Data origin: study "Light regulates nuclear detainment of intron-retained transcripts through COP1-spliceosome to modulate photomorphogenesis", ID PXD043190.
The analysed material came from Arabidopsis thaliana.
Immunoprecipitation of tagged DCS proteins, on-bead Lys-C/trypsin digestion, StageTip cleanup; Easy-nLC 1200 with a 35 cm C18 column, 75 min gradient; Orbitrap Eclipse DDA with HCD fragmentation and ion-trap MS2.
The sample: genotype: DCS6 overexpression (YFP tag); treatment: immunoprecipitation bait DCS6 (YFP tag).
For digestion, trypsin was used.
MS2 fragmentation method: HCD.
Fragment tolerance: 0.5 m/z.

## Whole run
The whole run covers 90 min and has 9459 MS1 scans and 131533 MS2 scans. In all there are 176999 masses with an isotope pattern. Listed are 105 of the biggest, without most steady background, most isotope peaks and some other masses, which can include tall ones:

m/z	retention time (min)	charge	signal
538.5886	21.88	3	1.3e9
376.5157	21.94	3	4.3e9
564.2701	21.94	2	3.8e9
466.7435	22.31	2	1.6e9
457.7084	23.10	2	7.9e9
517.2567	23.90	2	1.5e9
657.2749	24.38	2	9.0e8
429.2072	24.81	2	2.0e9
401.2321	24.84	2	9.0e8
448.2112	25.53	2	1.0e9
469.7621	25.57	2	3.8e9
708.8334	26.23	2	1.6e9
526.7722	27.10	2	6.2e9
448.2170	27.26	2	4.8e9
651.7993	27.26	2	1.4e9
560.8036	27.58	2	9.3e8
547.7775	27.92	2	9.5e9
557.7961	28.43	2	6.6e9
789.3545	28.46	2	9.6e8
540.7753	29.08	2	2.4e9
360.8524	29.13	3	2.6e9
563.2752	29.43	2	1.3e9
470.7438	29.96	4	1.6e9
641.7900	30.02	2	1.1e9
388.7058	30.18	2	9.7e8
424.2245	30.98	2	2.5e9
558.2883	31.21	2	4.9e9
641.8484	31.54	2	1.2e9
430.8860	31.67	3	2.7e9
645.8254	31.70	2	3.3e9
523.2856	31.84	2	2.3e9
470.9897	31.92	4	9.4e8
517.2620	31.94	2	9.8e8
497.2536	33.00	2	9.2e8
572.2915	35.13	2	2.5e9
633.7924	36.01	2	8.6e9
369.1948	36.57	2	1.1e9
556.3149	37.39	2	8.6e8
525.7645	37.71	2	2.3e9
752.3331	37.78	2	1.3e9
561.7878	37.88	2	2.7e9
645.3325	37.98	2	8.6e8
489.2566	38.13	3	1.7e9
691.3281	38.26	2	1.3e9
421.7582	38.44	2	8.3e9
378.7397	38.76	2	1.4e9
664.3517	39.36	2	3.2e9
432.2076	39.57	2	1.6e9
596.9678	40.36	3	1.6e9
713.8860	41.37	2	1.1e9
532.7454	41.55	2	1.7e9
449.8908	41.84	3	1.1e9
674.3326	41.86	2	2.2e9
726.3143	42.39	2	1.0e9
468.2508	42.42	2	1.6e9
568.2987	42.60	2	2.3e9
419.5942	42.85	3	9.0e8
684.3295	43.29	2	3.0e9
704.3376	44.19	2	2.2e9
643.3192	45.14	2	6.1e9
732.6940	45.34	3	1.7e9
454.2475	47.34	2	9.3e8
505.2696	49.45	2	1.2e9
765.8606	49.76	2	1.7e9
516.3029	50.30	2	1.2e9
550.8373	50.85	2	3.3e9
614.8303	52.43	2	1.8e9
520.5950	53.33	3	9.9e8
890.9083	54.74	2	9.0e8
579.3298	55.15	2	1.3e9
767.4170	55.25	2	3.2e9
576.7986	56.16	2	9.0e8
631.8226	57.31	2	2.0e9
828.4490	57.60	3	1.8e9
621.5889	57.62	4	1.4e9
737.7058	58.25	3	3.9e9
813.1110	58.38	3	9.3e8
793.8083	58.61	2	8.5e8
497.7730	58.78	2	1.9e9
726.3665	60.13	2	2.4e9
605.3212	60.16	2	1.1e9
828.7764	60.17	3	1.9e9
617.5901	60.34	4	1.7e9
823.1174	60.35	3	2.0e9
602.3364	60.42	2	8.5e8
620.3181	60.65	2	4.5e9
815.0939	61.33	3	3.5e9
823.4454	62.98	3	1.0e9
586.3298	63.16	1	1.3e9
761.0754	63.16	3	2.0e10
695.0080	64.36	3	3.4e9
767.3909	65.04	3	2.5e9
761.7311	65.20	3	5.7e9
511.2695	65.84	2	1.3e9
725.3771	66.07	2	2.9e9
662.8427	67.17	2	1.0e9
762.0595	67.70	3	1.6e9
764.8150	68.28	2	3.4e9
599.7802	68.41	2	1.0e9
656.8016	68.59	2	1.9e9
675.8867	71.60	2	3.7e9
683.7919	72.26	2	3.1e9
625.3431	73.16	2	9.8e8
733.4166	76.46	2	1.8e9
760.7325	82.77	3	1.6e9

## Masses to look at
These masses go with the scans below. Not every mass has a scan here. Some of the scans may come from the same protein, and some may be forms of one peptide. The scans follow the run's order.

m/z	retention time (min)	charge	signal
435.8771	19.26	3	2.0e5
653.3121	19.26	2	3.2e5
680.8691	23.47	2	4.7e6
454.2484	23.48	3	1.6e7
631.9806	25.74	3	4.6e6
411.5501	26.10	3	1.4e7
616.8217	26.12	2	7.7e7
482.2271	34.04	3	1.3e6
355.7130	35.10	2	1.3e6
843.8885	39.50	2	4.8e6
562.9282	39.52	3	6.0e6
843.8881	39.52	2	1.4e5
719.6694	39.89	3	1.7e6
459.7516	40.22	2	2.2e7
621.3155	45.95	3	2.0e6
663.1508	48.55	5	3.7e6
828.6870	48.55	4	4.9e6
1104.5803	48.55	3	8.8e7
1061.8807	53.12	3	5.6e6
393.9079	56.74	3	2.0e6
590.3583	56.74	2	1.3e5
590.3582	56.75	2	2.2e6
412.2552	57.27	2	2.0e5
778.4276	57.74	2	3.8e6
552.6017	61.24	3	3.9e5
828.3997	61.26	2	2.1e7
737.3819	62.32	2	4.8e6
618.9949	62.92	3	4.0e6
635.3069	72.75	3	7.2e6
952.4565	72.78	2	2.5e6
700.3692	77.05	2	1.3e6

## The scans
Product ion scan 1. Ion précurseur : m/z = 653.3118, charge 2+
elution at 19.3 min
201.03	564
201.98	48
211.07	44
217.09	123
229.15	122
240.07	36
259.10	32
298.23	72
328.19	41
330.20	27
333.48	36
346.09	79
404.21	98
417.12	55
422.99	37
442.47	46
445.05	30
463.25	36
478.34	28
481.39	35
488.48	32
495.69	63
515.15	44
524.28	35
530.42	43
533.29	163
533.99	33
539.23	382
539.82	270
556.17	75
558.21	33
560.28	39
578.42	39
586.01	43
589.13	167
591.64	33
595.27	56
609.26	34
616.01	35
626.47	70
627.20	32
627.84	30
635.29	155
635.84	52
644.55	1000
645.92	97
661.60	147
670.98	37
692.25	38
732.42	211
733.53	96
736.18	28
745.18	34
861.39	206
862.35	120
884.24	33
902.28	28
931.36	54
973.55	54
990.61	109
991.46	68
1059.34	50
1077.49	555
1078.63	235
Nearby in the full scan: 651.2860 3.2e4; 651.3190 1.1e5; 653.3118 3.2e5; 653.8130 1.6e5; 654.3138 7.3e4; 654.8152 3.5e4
Peak identities:
644.55  prec-H2O²⁺
201.03  a2
1077.49  y10
539.23  y10²⁺
1078.63  y10 iso1
732.42  y7
861.39  y8
589.13  y11²⁺
533.29  y5
229.15  b2
862.35  y8 iso1
990.61  y9
404.21  y4
733.53  y7 iso1
556.17  b5-H2O
298.23  b3-H2O
991.46  y9 iso1
211.07  b2-H2O
627.20  b6-H2O
259.10  y2-NH3
Suggested sequence: EVSEEAKEAGEK
Confidence: 0.99
Alternatives: nothing close

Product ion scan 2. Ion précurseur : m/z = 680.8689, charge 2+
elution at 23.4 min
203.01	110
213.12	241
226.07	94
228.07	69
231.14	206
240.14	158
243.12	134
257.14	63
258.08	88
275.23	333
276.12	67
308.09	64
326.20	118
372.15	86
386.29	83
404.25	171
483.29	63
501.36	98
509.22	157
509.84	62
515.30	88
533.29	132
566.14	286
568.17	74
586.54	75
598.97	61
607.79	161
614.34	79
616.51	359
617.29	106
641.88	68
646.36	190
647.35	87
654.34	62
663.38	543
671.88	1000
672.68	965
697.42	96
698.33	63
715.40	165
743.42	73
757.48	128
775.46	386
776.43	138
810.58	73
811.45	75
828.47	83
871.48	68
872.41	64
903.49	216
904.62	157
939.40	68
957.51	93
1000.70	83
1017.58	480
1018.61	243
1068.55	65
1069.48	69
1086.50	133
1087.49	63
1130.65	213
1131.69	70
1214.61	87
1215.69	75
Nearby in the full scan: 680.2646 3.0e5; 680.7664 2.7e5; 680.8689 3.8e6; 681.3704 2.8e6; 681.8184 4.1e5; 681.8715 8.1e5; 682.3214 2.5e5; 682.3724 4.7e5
Peak identities:
671.88  prec-H2O²⁺
1017.58  y8
775.46  y6
616.51  y10²⁺
275.23  y2
1018.61  y8 iso1
213.12  b2-H2O
903.49  y7
1130.65  y9
231.14  b2
646.36  y5
404.25  y3
715.40  b6
904.62  y7 iso1
509.22  y8²⁺
776.43  y6 iso1
1086.50  b9
533.29  y4
757.48  y6-H2O
326.20  b3-H2O
203.01  a2
697.42  b6-H2O
957.51  b8
515.30  y4-H2O
1214.61  b10
647.35  y5 iso1
828.47  b7
386.29  y3-H2O
811.45  b7-NH3
1215.69  b10 iso1
568.17  b5-H2O
810.58  b7-H2O
1131.69  y9 iso1
1069.48  b9-NH3
939.40  b8-H2O
1068.55  b9-H2O
1087.49  b9 iso1
257.14  y2-H2O
Suggested sequence: ETINKEIEEKK
Confidence: 0.99
Alternatives: nothing close

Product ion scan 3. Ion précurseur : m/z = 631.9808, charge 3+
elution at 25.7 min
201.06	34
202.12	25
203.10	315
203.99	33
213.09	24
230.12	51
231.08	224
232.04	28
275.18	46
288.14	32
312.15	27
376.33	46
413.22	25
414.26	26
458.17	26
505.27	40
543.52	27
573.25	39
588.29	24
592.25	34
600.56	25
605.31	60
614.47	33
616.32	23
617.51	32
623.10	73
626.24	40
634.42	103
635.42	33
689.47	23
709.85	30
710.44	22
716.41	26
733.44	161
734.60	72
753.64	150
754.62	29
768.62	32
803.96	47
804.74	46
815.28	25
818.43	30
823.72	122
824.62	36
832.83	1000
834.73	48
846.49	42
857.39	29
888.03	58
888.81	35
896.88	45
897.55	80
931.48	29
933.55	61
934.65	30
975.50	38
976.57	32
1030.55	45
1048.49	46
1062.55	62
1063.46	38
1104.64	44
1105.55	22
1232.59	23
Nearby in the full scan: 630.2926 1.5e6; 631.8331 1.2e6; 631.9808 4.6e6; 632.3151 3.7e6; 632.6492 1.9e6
Peak identities:
832.83  y15²⁺
203.10  a2
231.08  b2
733.44  y6
753.64  y13²⁺
823.72  y15-H2O²⁺
634.42  y5
734.60  y6 iso1
803.96  y14²⁺
275.18  y2
376.33  y3
1048.49  b10
1104.64  y9
846.49  y7
975.50  y8
635.42  y5 iso1
288.14  b3
716.41  y6-NH3
213.09  b2-H2O
616.32  y5-H2O
1105.55  y9 iso1
Suggested sequence: TEGTSGEKEEIVEETKK
Confidence: 0.99
Alternatives: nothing close

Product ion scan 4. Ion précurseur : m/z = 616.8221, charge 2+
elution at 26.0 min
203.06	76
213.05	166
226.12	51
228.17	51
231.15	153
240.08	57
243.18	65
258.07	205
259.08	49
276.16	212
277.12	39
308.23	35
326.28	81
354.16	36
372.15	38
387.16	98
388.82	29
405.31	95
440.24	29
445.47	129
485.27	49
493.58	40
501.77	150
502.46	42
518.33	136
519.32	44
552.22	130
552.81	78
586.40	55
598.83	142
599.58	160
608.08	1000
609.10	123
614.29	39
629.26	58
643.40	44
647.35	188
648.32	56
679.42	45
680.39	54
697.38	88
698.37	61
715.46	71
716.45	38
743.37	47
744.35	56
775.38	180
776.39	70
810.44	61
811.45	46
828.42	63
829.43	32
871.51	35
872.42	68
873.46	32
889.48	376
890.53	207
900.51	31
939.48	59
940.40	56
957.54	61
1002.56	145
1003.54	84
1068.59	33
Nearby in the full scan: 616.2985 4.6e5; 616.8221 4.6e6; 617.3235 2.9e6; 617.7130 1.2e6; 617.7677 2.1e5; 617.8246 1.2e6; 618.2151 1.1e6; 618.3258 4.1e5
Relative to scan 2, this peptide measures about 128.09 Da lighter. The peaks in common include that scan's b2, b6, b7 and b8. Moved by the same mass: that scan's y3 to 276.16 (y2 here), y4 to 405.31 (y3 here), y5 to 518.33 (y4 here), y6 to 647.35 (y5 here), y7 to 775.38 (y6 here).
Peak identities:
608.08  prec-H2O²⁺
889.48  y7
276.16  y2
890.53  y7 iso1
258.07  y2-H2O
647.35  y5
775.38  y6
213.05  b2-H2O
231.15  b2
501.77  y8²⁺
1002.56  y8
518.33  y4
552.22  y9²⁺
445.47  y7²⁺
387.16  y3-H2O
405.31  y3
697.38  b6-H2O
1003.54  y8 iso1
326.28  b3-H2O
203.06  a2
715.46  b6
776.39  y6 iso1
872.42  y7-NH3
828.42  b7
957.54  b8
810.44  b7-H2O
939.48  b8-H2O
629.26  y5-H2O
648.32  y5 iso1
586.40  b5
519.32  y4 iso1
716.45  b6 iso1
871.51  y7-H2O
1068.59  b9-H2O
873.46  y7-NH3 iso1
829.43  b7 iso1
440.24  b4-H2O
Suggested sequence: ETINKEIEEK
Confidence: 0.99
Alternatives: nothing close

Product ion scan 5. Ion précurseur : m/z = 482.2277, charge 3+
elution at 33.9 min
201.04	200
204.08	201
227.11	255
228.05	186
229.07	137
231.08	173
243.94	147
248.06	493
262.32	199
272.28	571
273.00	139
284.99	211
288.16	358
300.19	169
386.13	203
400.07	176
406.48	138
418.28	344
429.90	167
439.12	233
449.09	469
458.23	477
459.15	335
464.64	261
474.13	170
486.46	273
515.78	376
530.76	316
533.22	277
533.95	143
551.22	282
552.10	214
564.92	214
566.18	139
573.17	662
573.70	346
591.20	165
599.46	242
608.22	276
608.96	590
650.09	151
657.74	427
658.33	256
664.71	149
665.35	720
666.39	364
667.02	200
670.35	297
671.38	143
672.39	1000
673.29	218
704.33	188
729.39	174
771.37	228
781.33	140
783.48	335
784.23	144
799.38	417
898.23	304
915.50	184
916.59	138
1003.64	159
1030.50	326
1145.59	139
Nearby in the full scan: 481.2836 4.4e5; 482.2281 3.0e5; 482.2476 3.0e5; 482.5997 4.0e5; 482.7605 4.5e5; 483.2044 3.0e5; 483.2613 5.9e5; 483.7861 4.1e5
Peak identities:
573.17  y11²⁺
272.28  a2
248.06  y2
458.23  y9²⁺
515.78  y10²⁺
418.28  y4
1030.50  y10
670.35  y6
533.22  y5
599.46  b11²⁺
771.37  y7
386.13  y7²⁺
915.50  y9
231.08  y2-NH3
300.19  b2
429.90  y8²⁺
650.09  b12²⁺
671.38  y6 iso1
1145.59  y11
916.59  y9 iso1
Suggested sequence: LWDDGSTHDAVTK
Confidence: 0.99
Alternatives: nothing close

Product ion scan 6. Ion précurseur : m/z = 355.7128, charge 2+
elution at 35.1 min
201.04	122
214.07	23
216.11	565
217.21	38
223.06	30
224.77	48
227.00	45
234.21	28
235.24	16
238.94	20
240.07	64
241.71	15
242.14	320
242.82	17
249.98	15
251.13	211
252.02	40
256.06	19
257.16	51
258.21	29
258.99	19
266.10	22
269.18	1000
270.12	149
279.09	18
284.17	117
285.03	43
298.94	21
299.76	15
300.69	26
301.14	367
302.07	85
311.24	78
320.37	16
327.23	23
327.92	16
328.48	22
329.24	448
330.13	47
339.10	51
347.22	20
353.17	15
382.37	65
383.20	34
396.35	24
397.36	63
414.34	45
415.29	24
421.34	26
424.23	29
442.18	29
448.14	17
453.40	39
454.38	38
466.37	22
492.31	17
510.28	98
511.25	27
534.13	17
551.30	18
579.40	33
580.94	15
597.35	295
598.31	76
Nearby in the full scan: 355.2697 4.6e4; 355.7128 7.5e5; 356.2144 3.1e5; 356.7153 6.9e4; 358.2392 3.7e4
Peak identities:
269.18  y2
329.24  b4
597.35  y6
251.13  y2-H2O
201.04  b2
510.28  y5
311.24  b4-H2O
598.31  y6 iso1
382.37  y3
240.07  b3-H2O
579.40  y6-H2O
258.21  b3
442.18  b5
424.23  b5-H2O
511.25  y5 iso1
Suggested sequence: ISGAILH
Confidence: 0.95
Alternatives: nothing close

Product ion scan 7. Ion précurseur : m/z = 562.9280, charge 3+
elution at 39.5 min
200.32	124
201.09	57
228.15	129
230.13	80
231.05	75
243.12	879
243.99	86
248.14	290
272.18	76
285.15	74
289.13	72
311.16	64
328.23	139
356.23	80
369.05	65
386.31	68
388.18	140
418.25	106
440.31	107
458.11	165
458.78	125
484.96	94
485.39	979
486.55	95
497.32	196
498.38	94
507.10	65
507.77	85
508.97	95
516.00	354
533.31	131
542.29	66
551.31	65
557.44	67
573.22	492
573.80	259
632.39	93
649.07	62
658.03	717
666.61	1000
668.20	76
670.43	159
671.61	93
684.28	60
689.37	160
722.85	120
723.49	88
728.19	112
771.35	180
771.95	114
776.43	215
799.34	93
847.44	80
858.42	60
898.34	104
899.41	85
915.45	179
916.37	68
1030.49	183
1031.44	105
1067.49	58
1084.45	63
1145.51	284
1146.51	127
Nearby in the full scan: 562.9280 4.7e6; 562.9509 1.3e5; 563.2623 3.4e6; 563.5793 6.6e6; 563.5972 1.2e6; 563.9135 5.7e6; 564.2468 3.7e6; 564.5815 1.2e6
Against scan 5, this peptide measures about 242.10 Da heavier. Shared peaks include scan 5's y5, y6, y7²⁺, y9, y10, y10²⁺, y11 and y11²⁺. Moved by the same mass: scan 5's b2 to 542.29 (b5 here).
Peak identities:
666.61  y12²⁺
243.12  b3
573.22  y11²⁺
516.00  y10²⁺
248.14  y2
1145.51  y11
1030.49  y10
915.45  y9
670.43  y6
328.23  a4
533.31  y5
1146.51  y11 iso1
722.85  y13²⁺
418.25  y4
1031.44  y10 iso1
898.34  b9-H2O or y9-NH3
230.13  y2-H2O
356.23  b4
386.31  y7²⁺
542.29  b5
858.42  y8
Suggested sequence: GANLWDDGSTHDAVTK
Confidence: 0.99
Alternatives: nothing close

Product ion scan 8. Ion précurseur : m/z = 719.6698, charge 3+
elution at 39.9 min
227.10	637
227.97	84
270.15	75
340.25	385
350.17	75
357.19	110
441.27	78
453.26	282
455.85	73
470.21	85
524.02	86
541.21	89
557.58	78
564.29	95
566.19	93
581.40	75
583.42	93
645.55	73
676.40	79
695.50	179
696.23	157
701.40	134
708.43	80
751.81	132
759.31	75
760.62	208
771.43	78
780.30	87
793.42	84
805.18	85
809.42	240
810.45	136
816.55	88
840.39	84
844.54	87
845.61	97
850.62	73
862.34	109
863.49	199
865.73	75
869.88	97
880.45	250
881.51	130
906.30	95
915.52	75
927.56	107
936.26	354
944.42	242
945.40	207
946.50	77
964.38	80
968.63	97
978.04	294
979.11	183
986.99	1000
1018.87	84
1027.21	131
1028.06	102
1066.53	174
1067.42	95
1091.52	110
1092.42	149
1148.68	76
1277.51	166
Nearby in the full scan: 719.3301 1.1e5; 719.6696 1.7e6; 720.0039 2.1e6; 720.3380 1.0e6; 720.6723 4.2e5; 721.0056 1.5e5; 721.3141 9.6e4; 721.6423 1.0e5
Peak identities:
227.10  y2
340.25  y3
936.26  y16²⁺
453.26  y4
880.45  y8
944.42  b8
809.42  y7
695.50  y6
1066.53  y10
1277.51  b11
810.45  y7 iso1
701.40  b6
881.51  y8 iso1
1091.52  b9
564.29  y5-NH3
1067.42  y10 iso1
1148.68  b10
581.40  y5
270.15  b3-NH3
Suggested sequence: NATEERDQFGEANNQIIAH
Confidence: 0.99
Alternatives: nothing close

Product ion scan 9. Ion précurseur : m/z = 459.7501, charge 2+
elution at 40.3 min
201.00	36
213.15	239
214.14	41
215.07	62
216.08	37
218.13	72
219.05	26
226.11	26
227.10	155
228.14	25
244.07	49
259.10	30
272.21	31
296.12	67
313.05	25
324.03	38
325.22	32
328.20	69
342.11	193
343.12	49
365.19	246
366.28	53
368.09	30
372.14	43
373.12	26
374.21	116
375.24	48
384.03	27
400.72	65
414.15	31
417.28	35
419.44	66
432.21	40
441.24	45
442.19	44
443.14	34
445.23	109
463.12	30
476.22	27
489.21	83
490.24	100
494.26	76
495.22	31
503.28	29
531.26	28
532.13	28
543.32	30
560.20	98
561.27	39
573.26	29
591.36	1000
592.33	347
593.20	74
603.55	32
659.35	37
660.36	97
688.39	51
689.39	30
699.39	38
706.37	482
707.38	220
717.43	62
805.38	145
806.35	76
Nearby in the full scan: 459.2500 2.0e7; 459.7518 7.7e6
Peak identities:
591.36  y5
706.37  y6
592.33  y5 iso1
365.19  y3
213.15  b2
707.38  y6 iso1
805.38  y7
494.26  y4
806.35  y7 iso1
218.13  y2
328.20  b3
366.28  y3 iso1
688.39  y6-H2O
495.22  y4 iso1
573.26  y5-H2O
476.22  y4-H2O
Suggested sequence: LVDPEFAK
Confidence: 0.99
Alternatives: nothing close

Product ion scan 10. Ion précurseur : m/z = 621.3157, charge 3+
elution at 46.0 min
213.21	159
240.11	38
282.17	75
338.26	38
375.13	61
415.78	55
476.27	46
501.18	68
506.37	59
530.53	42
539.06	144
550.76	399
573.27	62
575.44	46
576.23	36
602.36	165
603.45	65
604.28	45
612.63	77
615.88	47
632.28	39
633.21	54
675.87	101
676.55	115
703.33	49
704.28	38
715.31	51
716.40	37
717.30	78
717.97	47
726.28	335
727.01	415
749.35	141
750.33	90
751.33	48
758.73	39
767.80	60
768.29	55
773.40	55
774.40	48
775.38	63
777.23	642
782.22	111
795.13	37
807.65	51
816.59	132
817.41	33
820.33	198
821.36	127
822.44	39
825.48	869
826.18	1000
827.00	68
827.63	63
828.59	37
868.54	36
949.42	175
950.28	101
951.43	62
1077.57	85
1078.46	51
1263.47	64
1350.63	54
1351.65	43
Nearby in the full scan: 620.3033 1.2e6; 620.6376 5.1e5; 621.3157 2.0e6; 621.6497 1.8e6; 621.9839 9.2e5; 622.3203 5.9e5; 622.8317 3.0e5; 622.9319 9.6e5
Peak identities:
825.48  y14²⁺
777.23  y13²⁺
550.76  y14³⁺
726.28  y12²⁺
820.33  y6
949.42  y7
602.36  y4
213.21  b2
539.06  y8²⁺
749.35  y5
816.59  y14-H2O²⁺
821.36  y6 iso1
950.28  y7 iso1
675.87  y11²⁺
1077.57  y8
282.17  a3
501.18  y3
603.45  y4 iso1
1263.47  y10
375.13  y5²⁺
1350.63  y11
1078.46  y8 iso1
1351.65  y11 iso1
632.28  y10²⁺
338.26  y2
Suggested sequence: VIPTTSGEKEAFTYYR
Confidence: 0.99
Alternatives: nothing close

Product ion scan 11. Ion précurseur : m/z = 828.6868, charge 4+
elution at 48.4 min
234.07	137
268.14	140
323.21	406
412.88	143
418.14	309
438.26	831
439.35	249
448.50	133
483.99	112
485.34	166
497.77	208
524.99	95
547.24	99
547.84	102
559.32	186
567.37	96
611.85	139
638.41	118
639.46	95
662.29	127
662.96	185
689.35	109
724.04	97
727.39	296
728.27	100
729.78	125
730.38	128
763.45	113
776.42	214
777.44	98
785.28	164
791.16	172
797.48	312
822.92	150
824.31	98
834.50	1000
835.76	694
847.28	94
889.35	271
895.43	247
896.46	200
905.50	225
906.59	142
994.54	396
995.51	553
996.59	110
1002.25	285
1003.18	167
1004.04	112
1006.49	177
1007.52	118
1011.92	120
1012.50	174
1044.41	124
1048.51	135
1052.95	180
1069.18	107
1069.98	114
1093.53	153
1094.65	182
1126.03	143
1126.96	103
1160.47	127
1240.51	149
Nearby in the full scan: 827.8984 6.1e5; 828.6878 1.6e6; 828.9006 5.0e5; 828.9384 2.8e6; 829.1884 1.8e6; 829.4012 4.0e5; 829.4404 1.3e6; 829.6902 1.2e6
Peak identities:
834.50  y8
438.26  y4
995.51  y19²⁺
323.21  y3-H2O
994.54  b10
418.14  y8²⁺
727.39  b7
1002.25  b19²⁺
439.35  y4 iso1
895.43  b9
905.50  y9
497.77  b10²⁺
559.32  b5
1006.49  y10
1093.53  b11
412.88  b8²⁺
906.59  y9 iso1
611.85  b12²⁺
448.50  b9²⁺
1007.52  y10 iso1
638.41  y6
728.27  b7 iso1
567.37  y5
Suggested sequence: KEEATPAPAVVETPVKEPETTTTAPVAEPPKP
Confidence: 0.99
Alternatives: nothing close

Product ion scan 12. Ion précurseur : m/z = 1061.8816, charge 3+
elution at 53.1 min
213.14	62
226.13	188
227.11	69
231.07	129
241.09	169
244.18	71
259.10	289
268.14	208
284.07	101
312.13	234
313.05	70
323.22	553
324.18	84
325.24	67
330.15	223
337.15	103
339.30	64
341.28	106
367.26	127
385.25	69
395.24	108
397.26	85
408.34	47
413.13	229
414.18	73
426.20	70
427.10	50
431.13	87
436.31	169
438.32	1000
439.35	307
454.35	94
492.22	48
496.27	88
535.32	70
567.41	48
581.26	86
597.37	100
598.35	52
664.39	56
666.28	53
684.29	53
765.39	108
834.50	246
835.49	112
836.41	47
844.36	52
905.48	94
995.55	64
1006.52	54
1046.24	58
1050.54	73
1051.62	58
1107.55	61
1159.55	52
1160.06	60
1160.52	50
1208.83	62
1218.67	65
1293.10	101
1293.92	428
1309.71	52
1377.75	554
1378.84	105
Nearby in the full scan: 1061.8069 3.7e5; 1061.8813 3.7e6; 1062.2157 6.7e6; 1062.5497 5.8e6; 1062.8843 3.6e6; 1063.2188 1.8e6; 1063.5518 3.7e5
Against scan 11, this peptide measures about 128.10 Da lighter. Shared peaks include that scan's y4, y5, y8, y9 and y10. Shifted by that mass: that scan's b5 to 431.13 (b4 here).
Peak identities:
438.32  y4
323.22  y3-H2O
439.35  y4 iso1
259.10  b2
834.50  y8
312.13  b3-H2O
413.13  b4-H2O
330.15  b3
226.13  y2-H2O
241.09  b2-H2O
231.07  a2
835.49  y8 iso1
341.28  y3
1293.10  y25²⁺
905.48  y9
431.13  b4
581.26  b6-H2O
414.18  b4-H2O iso1
244.18  y2
1208.83  y12
1107.55  y11
1006.52  y10
1309.71  y13
1159.55  y22²⁺
567.41  y5
Suggested sequence: EEATPAPAVVETPVKEPETTTTAPVAEPPKP
Confidence: 0.99
Alternatives: nothing close

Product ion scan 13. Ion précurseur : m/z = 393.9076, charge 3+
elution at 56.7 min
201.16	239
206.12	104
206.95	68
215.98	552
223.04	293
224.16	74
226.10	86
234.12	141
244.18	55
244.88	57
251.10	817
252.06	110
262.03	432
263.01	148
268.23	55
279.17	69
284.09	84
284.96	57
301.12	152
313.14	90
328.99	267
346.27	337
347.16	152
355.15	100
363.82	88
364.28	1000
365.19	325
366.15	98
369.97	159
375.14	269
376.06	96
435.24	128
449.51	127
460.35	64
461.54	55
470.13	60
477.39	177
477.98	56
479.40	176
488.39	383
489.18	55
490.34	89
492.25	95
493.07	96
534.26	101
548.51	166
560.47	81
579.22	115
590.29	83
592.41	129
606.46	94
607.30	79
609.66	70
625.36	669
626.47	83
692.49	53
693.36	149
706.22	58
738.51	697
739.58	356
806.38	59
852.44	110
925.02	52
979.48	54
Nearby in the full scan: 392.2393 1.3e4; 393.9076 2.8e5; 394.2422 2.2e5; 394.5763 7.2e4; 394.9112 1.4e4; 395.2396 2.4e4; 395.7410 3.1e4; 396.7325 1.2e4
Compared with scan 6, this peptide measures about 469.29 Da heavier. Recurring here: scan 6's b2 and b4. Shifted by that mass: scan 6's y2 to 738.51 (y6 here), y5 to 979.48 (y9 here).
Peak identities:
738.51  y6
625.36  y5
262.03  y2
488.39  y4
739.58  y6 iso1
375.14  y3
328.99  b4
201.16  b2
369.97  y6²⁺
534.26  y10²⁺
376.06  y3 iso1
313.14  y5²⁺
490.34  y9²⁺
626.47  y5 iso1
244.18  y2-H2O
979.48  y9
692.49  b7
Suggested sequence: ISGAILHLIDK
Confidence: 0.99
Alternatives: nothing close

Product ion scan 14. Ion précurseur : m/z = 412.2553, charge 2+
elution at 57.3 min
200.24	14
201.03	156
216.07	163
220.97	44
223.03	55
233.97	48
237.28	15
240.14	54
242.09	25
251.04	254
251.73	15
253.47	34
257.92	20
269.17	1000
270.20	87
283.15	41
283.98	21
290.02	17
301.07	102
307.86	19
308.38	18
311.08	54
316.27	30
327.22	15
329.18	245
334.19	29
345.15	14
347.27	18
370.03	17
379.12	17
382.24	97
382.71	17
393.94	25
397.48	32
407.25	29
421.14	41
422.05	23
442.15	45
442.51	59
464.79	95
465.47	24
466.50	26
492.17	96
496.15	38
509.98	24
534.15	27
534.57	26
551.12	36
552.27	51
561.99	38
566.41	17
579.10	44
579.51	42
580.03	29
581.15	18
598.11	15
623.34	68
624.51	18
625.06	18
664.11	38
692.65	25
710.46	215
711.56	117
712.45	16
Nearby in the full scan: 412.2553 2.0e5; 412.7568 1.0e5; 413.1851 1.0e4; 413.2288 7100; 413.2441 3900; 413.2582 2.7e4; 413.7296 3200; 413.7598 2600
Compared with scan 6, this peptide measures about 113.08 Da heavier. Shared peaks include scan 6's b2 and b4. Moved by the same mass: scan 6's y2 to 382.24 (y3 here), y5 to 623.34 (y6 here), y6 to 710.46 (y7 here).
Peak identities:
269.17  y2
329.18  b4
710.46  y7
201.03  b2
711.56  y7 iso1
382.24  y3
623.34  y6
311.08  b4-H2O
240.14  b3-H2O
624.51  y6 iso1
Suggested sequence: ISGAILHL
Confidence: 0.99
Alternatives: nothing close

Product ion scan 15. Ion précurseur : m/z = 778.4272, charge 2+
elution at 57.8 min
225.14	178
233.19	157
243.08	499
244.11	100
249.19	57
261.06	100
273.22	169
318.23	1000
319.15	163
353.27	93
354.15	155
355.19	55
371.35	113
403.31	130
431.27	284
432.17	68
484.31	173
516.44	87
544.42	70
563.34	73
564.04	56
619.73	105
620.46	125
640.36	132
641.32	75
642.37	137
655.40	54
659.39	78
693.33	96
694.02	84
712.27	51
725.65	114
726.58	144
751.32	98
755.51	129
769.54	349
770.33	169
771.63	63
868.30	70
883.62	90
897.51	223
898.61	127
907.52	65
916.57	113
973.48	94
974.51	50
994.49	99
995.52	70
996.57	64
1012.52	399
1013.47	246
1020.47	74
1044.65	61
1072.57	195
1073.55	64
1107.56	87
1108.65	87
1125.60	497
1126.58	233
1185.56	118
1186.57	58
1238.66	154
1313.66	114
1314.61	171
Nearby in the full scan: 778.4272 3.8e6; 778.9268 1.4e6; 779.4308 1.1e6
Peak identities:
318.23  b3
243.08  y2
1125.60  y10
1012.52  y9
431.27  b4
1013.47  y9 iso1
1126.58  y10 iso1
897.51  y8
1072.57  b10
225.14  y2-H2O
484.31  y4
354.15  y3-NH3
1238.66  y11
642.37  b6-NH3
640.36  y6
403.31  a4
898.61  y8 iso1
1185.56  b11
1313.66  b12
916.57  b8
994.49  y9-H2O
693.33  y12²⁺
973.48  b9
1107.56  y10-H2O
516.44  a5
659.39  b6
563.34  y10²⁺
544.42  b5
432.17  b4 iso1
1073.55  b10 iso1
1044.65  a10
1186.57  b11 iso1
974.51  b9 iso1
Suggested sequence: GLFIIDKEGVIQHS
Confidence: 0.99
Alternatives: nothing close

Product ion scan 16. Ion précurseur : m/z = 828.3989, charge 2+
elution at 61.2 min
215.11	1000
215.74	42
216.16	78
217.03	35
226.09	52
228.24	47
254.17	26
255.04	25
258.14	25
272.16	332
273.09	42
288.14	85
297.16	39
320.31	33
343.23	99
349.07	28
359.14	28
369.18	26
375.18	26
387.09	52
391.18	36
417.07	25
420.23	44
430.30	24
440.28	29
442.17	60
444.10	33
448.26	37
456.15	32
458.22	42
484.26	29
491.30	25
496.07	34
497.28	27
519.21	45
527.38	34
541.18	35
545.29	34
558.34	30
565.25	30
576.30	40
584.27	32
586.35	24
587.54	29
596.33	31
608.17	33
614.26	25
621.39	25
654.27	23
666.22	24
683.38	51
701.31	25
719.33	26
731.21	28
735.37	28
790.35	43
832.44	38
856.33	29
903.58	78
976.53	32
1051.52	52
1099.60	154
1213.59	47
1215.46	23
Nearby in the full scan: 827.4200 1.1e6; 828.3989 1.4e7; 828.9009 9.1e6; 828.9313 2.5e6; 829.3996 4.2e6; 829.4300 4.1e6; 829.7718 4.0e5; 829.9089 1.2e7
Peak identities:
215.11  y2
272.16  y3
343.23  y4
442.17  y5
1051.52  b12
387.09  b4
790.35  y9
458.22  b5
545.29  b6
440.28  b5-H2O
359.14  a4
369.18  b4-H2O
719.33  b8
254.17  y3-H2O
701.31  b8-H2O
258.14  b3
614.26  b7-H2O
430.30  a5
Suggested sequence: AVSEASSSFGAGYVAGPV
Confidence: 0.99
Alternatives: nothing close

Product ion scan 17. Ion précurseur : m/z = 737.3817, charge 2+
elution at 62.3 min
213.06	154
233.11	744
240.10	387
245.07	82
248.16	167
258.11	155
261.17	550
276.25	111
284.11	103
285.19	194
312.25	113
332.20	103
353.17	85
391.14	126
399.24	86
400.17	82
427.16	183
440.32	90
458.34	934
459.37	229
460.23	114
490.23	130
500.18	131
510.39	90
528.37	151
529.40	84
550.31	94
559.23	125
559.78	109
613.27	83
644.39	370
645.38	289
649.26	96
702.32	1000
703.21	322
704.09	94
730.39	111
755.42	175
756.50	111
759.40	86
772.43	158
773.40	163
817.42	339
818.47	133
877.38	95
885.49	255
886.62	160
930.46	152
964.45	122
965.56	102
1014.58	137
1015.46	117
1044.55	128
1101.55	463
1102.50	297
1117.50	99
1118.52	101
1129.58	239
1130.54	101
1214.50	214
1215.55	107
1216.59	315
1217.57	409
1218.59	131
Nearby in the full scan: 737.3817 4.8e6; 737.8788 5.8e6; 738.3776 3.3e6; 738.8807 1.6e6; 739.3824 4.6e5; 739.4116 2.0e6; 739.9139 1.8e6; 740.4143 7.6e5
Peak identities:
702.32  b7
458.34  y4
240.10  b3-H2O
644.39  y5
703.21  b7 iso1
1216.59  y10
885.49  y7
1129.58  y9
459.37  y4 iso1
755.42  y6-NH3
248.16  y2
886.62  y7 iso1
772.43  y6
258.11  b3
1014.58  y8
460.23  b5
756.50  y6-NH3 iso1
1130.54  y9 iso1
440.32  y4-H2O
Suggested sequence: ASVSDEIQWPLTK
Confidence: 0.99
Alternatives: nothing close

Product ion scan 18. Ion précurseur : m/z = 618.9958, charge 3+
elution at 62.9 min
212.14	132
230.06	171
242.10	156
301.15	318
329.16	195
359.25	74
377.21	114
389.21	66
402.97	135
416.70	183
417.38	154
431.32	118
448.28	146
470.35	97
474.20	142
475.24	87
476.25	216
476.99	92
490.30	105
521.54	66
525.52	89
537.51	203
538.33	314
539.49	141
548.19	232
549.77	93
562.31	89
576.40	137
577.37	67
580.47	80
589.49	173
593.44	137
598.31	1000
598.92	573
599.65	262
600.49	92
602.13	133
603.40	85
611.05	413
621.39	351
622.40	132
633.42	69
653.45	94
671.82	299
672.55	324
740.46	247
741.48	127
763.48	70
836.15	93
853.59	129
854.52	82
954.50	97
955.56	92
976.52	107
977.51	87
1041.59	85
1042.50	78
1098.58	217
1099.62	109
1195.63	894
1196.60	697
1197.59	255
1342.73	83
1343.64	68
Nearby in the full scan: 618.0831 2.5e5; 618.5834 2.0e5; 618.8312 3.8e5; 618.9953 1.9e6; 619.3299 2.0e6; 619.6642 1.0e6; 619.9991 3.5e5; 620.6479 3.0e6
Peak identities:
598.31  y11²⁺
1195.63  y11
1196.60  y11 iso1
538.33  y4
671.82  y12²⁺
740.46  y6
1098.58  y10
589.49  y11-H2O²⁺ or y17-H2O³⁺
242.10  b3
448.28  y12³⁺
539.49  y4 iso1
602.13  b13²⁺
853.59  y7
741.48  y6 iso1
1099.62  y10 iso1
954.50  y8
653.45  y5
836.15  y16²⁺
1041.59  y9
1342.73  y12
854.52  y7 iso1
1343.64  y12 iso1
521.54  y9²⁺
Suggested sequence: AIGGDVFPGSTLSDHILR
Confidence: 0.99
Alternatives: nothing close

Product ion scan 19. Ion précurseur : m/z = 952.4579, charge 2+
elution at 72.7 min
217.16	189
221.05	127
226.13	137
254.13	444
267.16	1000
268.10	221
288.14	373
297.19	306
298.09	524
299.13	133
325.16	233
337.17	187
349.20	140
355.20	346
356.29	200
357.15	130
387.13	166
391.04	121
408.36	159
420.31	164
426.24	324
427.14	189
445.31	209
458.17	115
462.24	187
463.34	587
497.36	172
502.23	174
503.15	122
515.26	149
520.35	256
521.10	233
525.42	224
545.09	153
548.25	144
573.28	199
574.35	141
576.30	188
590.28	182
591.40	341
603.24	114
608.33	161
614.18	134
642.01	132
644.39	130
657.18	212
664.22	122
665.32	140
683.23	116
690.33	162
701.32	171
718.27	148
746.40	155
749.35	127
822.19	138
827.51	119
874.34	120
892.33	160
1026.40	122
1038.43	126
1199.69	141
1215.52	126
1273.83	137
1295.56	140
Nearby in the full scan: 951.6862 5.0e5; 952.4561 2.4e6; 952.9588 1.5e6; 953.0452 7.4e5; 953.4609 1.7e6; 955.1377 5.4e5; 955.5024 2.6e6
Against scan 16, this peptide measures about 248.12 Da heavier. The peaks in common include scan 16's b4, b5 and b6. Moved by the same mass: scan 16's y2 to 463.34 (y4 here), y3 to 520.35 (y5 here), y4 to 591.40 (y6 here), y5 to 690.33 (y7 here), y9 to 1038.43 (y11 here).
Peak identities:
267.16  y2
463.34  y4
591.40  y6
520.35  y5
445.31  y4-H2O
573.28  y6-H2O
502.23  y5-H2O
701.32  b8-H2O
387.13  b4
690.33  y7
545.09  b6
1295.56  b14-H2O
1038.43  y11
458.17  b5
Suggested sequence: AVSEASSSFGAGYVAGPVTF
Confidence: 0.90
Alternatives: nothing close

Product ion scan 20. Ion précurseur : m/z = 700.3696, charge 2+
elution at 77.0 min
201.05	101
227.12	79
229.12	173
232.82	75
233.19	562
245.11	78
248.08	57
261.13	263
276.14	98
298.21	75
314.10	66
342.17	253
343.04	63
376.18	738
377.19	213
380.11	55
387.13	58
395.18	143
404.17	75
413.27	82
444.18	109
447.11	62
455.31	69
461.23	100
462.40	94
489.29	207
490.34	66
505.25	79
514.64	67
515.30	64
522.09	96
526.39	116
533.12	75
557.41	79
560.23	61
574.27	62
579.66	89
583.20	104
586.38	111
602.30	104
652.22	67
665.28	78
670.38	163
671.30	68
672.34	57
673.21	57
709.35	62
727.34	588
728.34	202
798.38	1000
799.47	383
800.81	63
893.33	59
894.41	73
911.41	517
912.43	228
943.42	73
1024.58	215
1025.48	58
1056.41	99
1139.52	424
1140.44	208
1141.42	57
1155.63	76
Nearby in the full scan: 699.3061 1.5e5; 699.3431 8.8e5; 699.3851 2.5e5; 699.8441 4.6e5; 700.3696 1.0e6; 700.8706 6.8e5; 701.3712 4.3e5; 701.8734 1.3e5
Peak identities:
798.38  y8
376.18  b3
727.34  y7
233.19  a2
911.41  y9
1139.52  y11
799.47  y8 iso1
261.13  b2
912.43  y9 iso1
1024.58  y10
1140.44  y11 iso1
489.29  b4
728.34  y7 iso1
670.38  y6
395.18  y3
526.39  y4
583.20  y5
602.30  b5
461.23  a4
894.41  y9-NH3
671.30  y6 iso1
652.22  y6-H2O
490.34  b4 iso1
709.35  y7-H2O
574.27  a5
1025.48  y10 iso1
248.08  y2
Suggested sequence: FLDLLAGSGMFTK
Confidence: 0.99
Alternatives: nothing close

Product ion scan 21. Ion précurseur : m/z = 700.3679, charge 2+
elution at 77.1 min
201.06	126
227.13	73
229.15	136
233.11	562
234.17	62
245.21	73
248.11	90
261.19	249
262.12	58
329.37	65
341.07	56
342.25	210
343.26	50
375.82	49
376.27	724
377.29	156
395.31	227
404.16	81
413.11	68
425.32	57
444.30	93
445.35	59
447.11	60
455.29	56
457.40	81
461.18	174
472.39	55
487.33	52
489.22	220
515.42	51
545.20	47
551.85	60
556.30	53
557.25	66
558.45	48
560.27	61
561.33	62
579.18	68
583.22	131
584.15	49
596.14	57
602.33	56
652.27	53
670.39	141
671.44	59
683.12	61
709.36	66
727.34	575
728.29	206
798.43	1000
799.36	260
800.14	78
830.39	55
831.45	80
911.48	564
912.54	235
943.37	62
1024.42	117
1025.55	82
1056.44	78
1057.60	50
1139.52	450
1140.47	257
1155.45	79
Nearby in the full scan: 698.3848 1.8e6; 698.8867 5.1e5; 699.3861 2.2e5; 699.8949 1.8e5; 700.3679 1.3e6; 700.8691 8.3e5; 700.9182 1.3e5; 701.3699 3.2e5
The same precursor as scan 20 and at about the same time. Shared peaks include that scan's y3, y5, y6, y7, y8, y9, y10 and y11.
Peak identities:
798.43  y8
376.27  b3
727.34  y7
911.48  y9
233.11  a2
1139.52  y11
1140.47  y11 iso1
261.19  b2
912.54  y9 iso1
395.31  y3
489.22  b4
728.29  y7 iso1
461.18  a4
377.29  b3 iso1
670.39  y6
583.22  y5
1024.42  y10
248.11  y2
1025.55  y10 iso1
709.36  y7-H2O
671.44  y6 iso1
602.33  b5
652.27  y6-H2O
584.15  y5 iso1
Suggested sequence: FLDLLAGSGMFTK
Confidence: 0.99
Alternatives: nothing close

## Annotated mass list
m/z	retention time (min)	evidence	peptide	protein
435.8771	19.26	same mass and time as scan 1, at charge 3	EVSEEAKEAGEK	ERD7
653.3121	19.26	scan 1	EVSEEAKEAGEK	ERD7
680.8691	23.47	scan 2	ETINKEIEEKK	PCAP1
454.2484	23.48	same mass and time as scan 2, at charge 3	ETINKEIEEKK	PCAP1
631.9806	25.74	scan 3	TEGTSGEKEEIVEETKK	PCAP1
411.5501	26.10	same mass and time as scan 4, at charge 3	ETINKEIEEK	PCAP1
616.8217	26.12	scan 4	ETINKEIEEK	PCAP1
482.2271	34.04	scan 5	LWDDGSTHDAVTK	PBP1
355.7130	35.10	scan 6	ISGAILH	ERD7
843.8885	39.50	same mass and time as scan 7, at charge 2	GANLWDDGSTHDAVTK	PBP1
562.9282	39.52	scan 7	GANLWDDGSTHDAVTK	PBP1
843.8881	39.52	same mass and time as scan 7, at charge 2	GANLWDDGSTHDAVTK	PBP1
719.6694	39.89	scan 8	NATEERDQFGEANNQIIAH	At5g13560 (Q8GY46)
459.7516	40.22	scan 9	LVDPEFAK	PGD2
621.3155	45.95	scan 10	VIPTTSGEKEAFTYYR	ycf3
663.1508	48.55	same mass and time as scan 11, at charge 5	KEEATPAPAVVETPVKEPETTTTAPVAEPPKP	PCAP1
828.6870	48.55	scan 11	KEEATPAPAVVETPVKEPETTTTAPVAEPPKP	PCAP1
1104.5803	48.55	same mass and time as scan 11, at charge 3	KEEATPAPAVVETPVKEPETTTTAPVAEPPKP	PCAP1
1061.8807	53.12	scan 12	EEATPAPAVVETPVKEPETTTTAPVAEPPKP	PCAP1
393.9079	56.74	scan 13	ISGAILHLIDK	ERD7
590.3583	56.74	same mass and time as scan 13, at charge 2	ISGAILHLIDK	ERD7
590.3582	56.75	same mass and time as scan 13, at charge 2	ISGAILHLIDK	ERD7
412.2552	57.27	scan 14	ISGAILHL	ERD7
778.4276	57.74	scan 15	GLFIIDKEGVIQHS	BAS1 (or a close relative)
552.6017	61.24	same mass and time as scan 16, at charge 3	AVSEASSSFGAGYVAGPV	PCAP1
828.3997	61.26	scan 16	AVSEASSSFGAGYVAGPV	PCAP1
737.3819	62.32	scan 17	ASVSDEIQWPLTK	ERD7
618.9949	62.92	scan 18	AIGGDVFPGSTLSDHILR	ACLB-1 (or a close relative)
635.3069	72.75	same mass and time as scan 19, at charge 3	AVSEASSSFGAGYVAGPVTF	PCAP1
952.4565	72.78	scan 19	AVSEASSSFGAGYVAGPVTF	PCAP1
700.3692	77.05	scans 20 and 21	FLDLLAGSGMFTK	ACLB-1 (or a close relative)

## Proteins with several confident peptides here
- Scans 1, 6, 13, 14 and 17: 5 peptides of Protein EARLY-RESPONSIVE TO DEHYDRATION 7, chloroplastic (ERD7, O48832). These scans cover residues 75-85, 112-124 and 198-209 of its 452 residues.
- Scans 2, 3, 4, 11, 12, 16 and 19: 7 peptides of Plasma membrane-associated cation-binding protein 1 (PCAP1, Q96262). These scans cover residues 38-48, 102-121, 158-174 and 194-225 of its 225 residues.
- Scans 5 and 7: 2 peptides of PYK10-binding protein 1 (PBP1, O04314). These scans cover residues 12-27 of its 298 residues.
- Scans 18, 20 and 21: 2 peptides of ATP-citrate synthase beta chain protein 1 (ACLB-1, Q9C522). These scans cover residues 199-216 and 546-558 of its 608 residues. Each could also come from a close relative.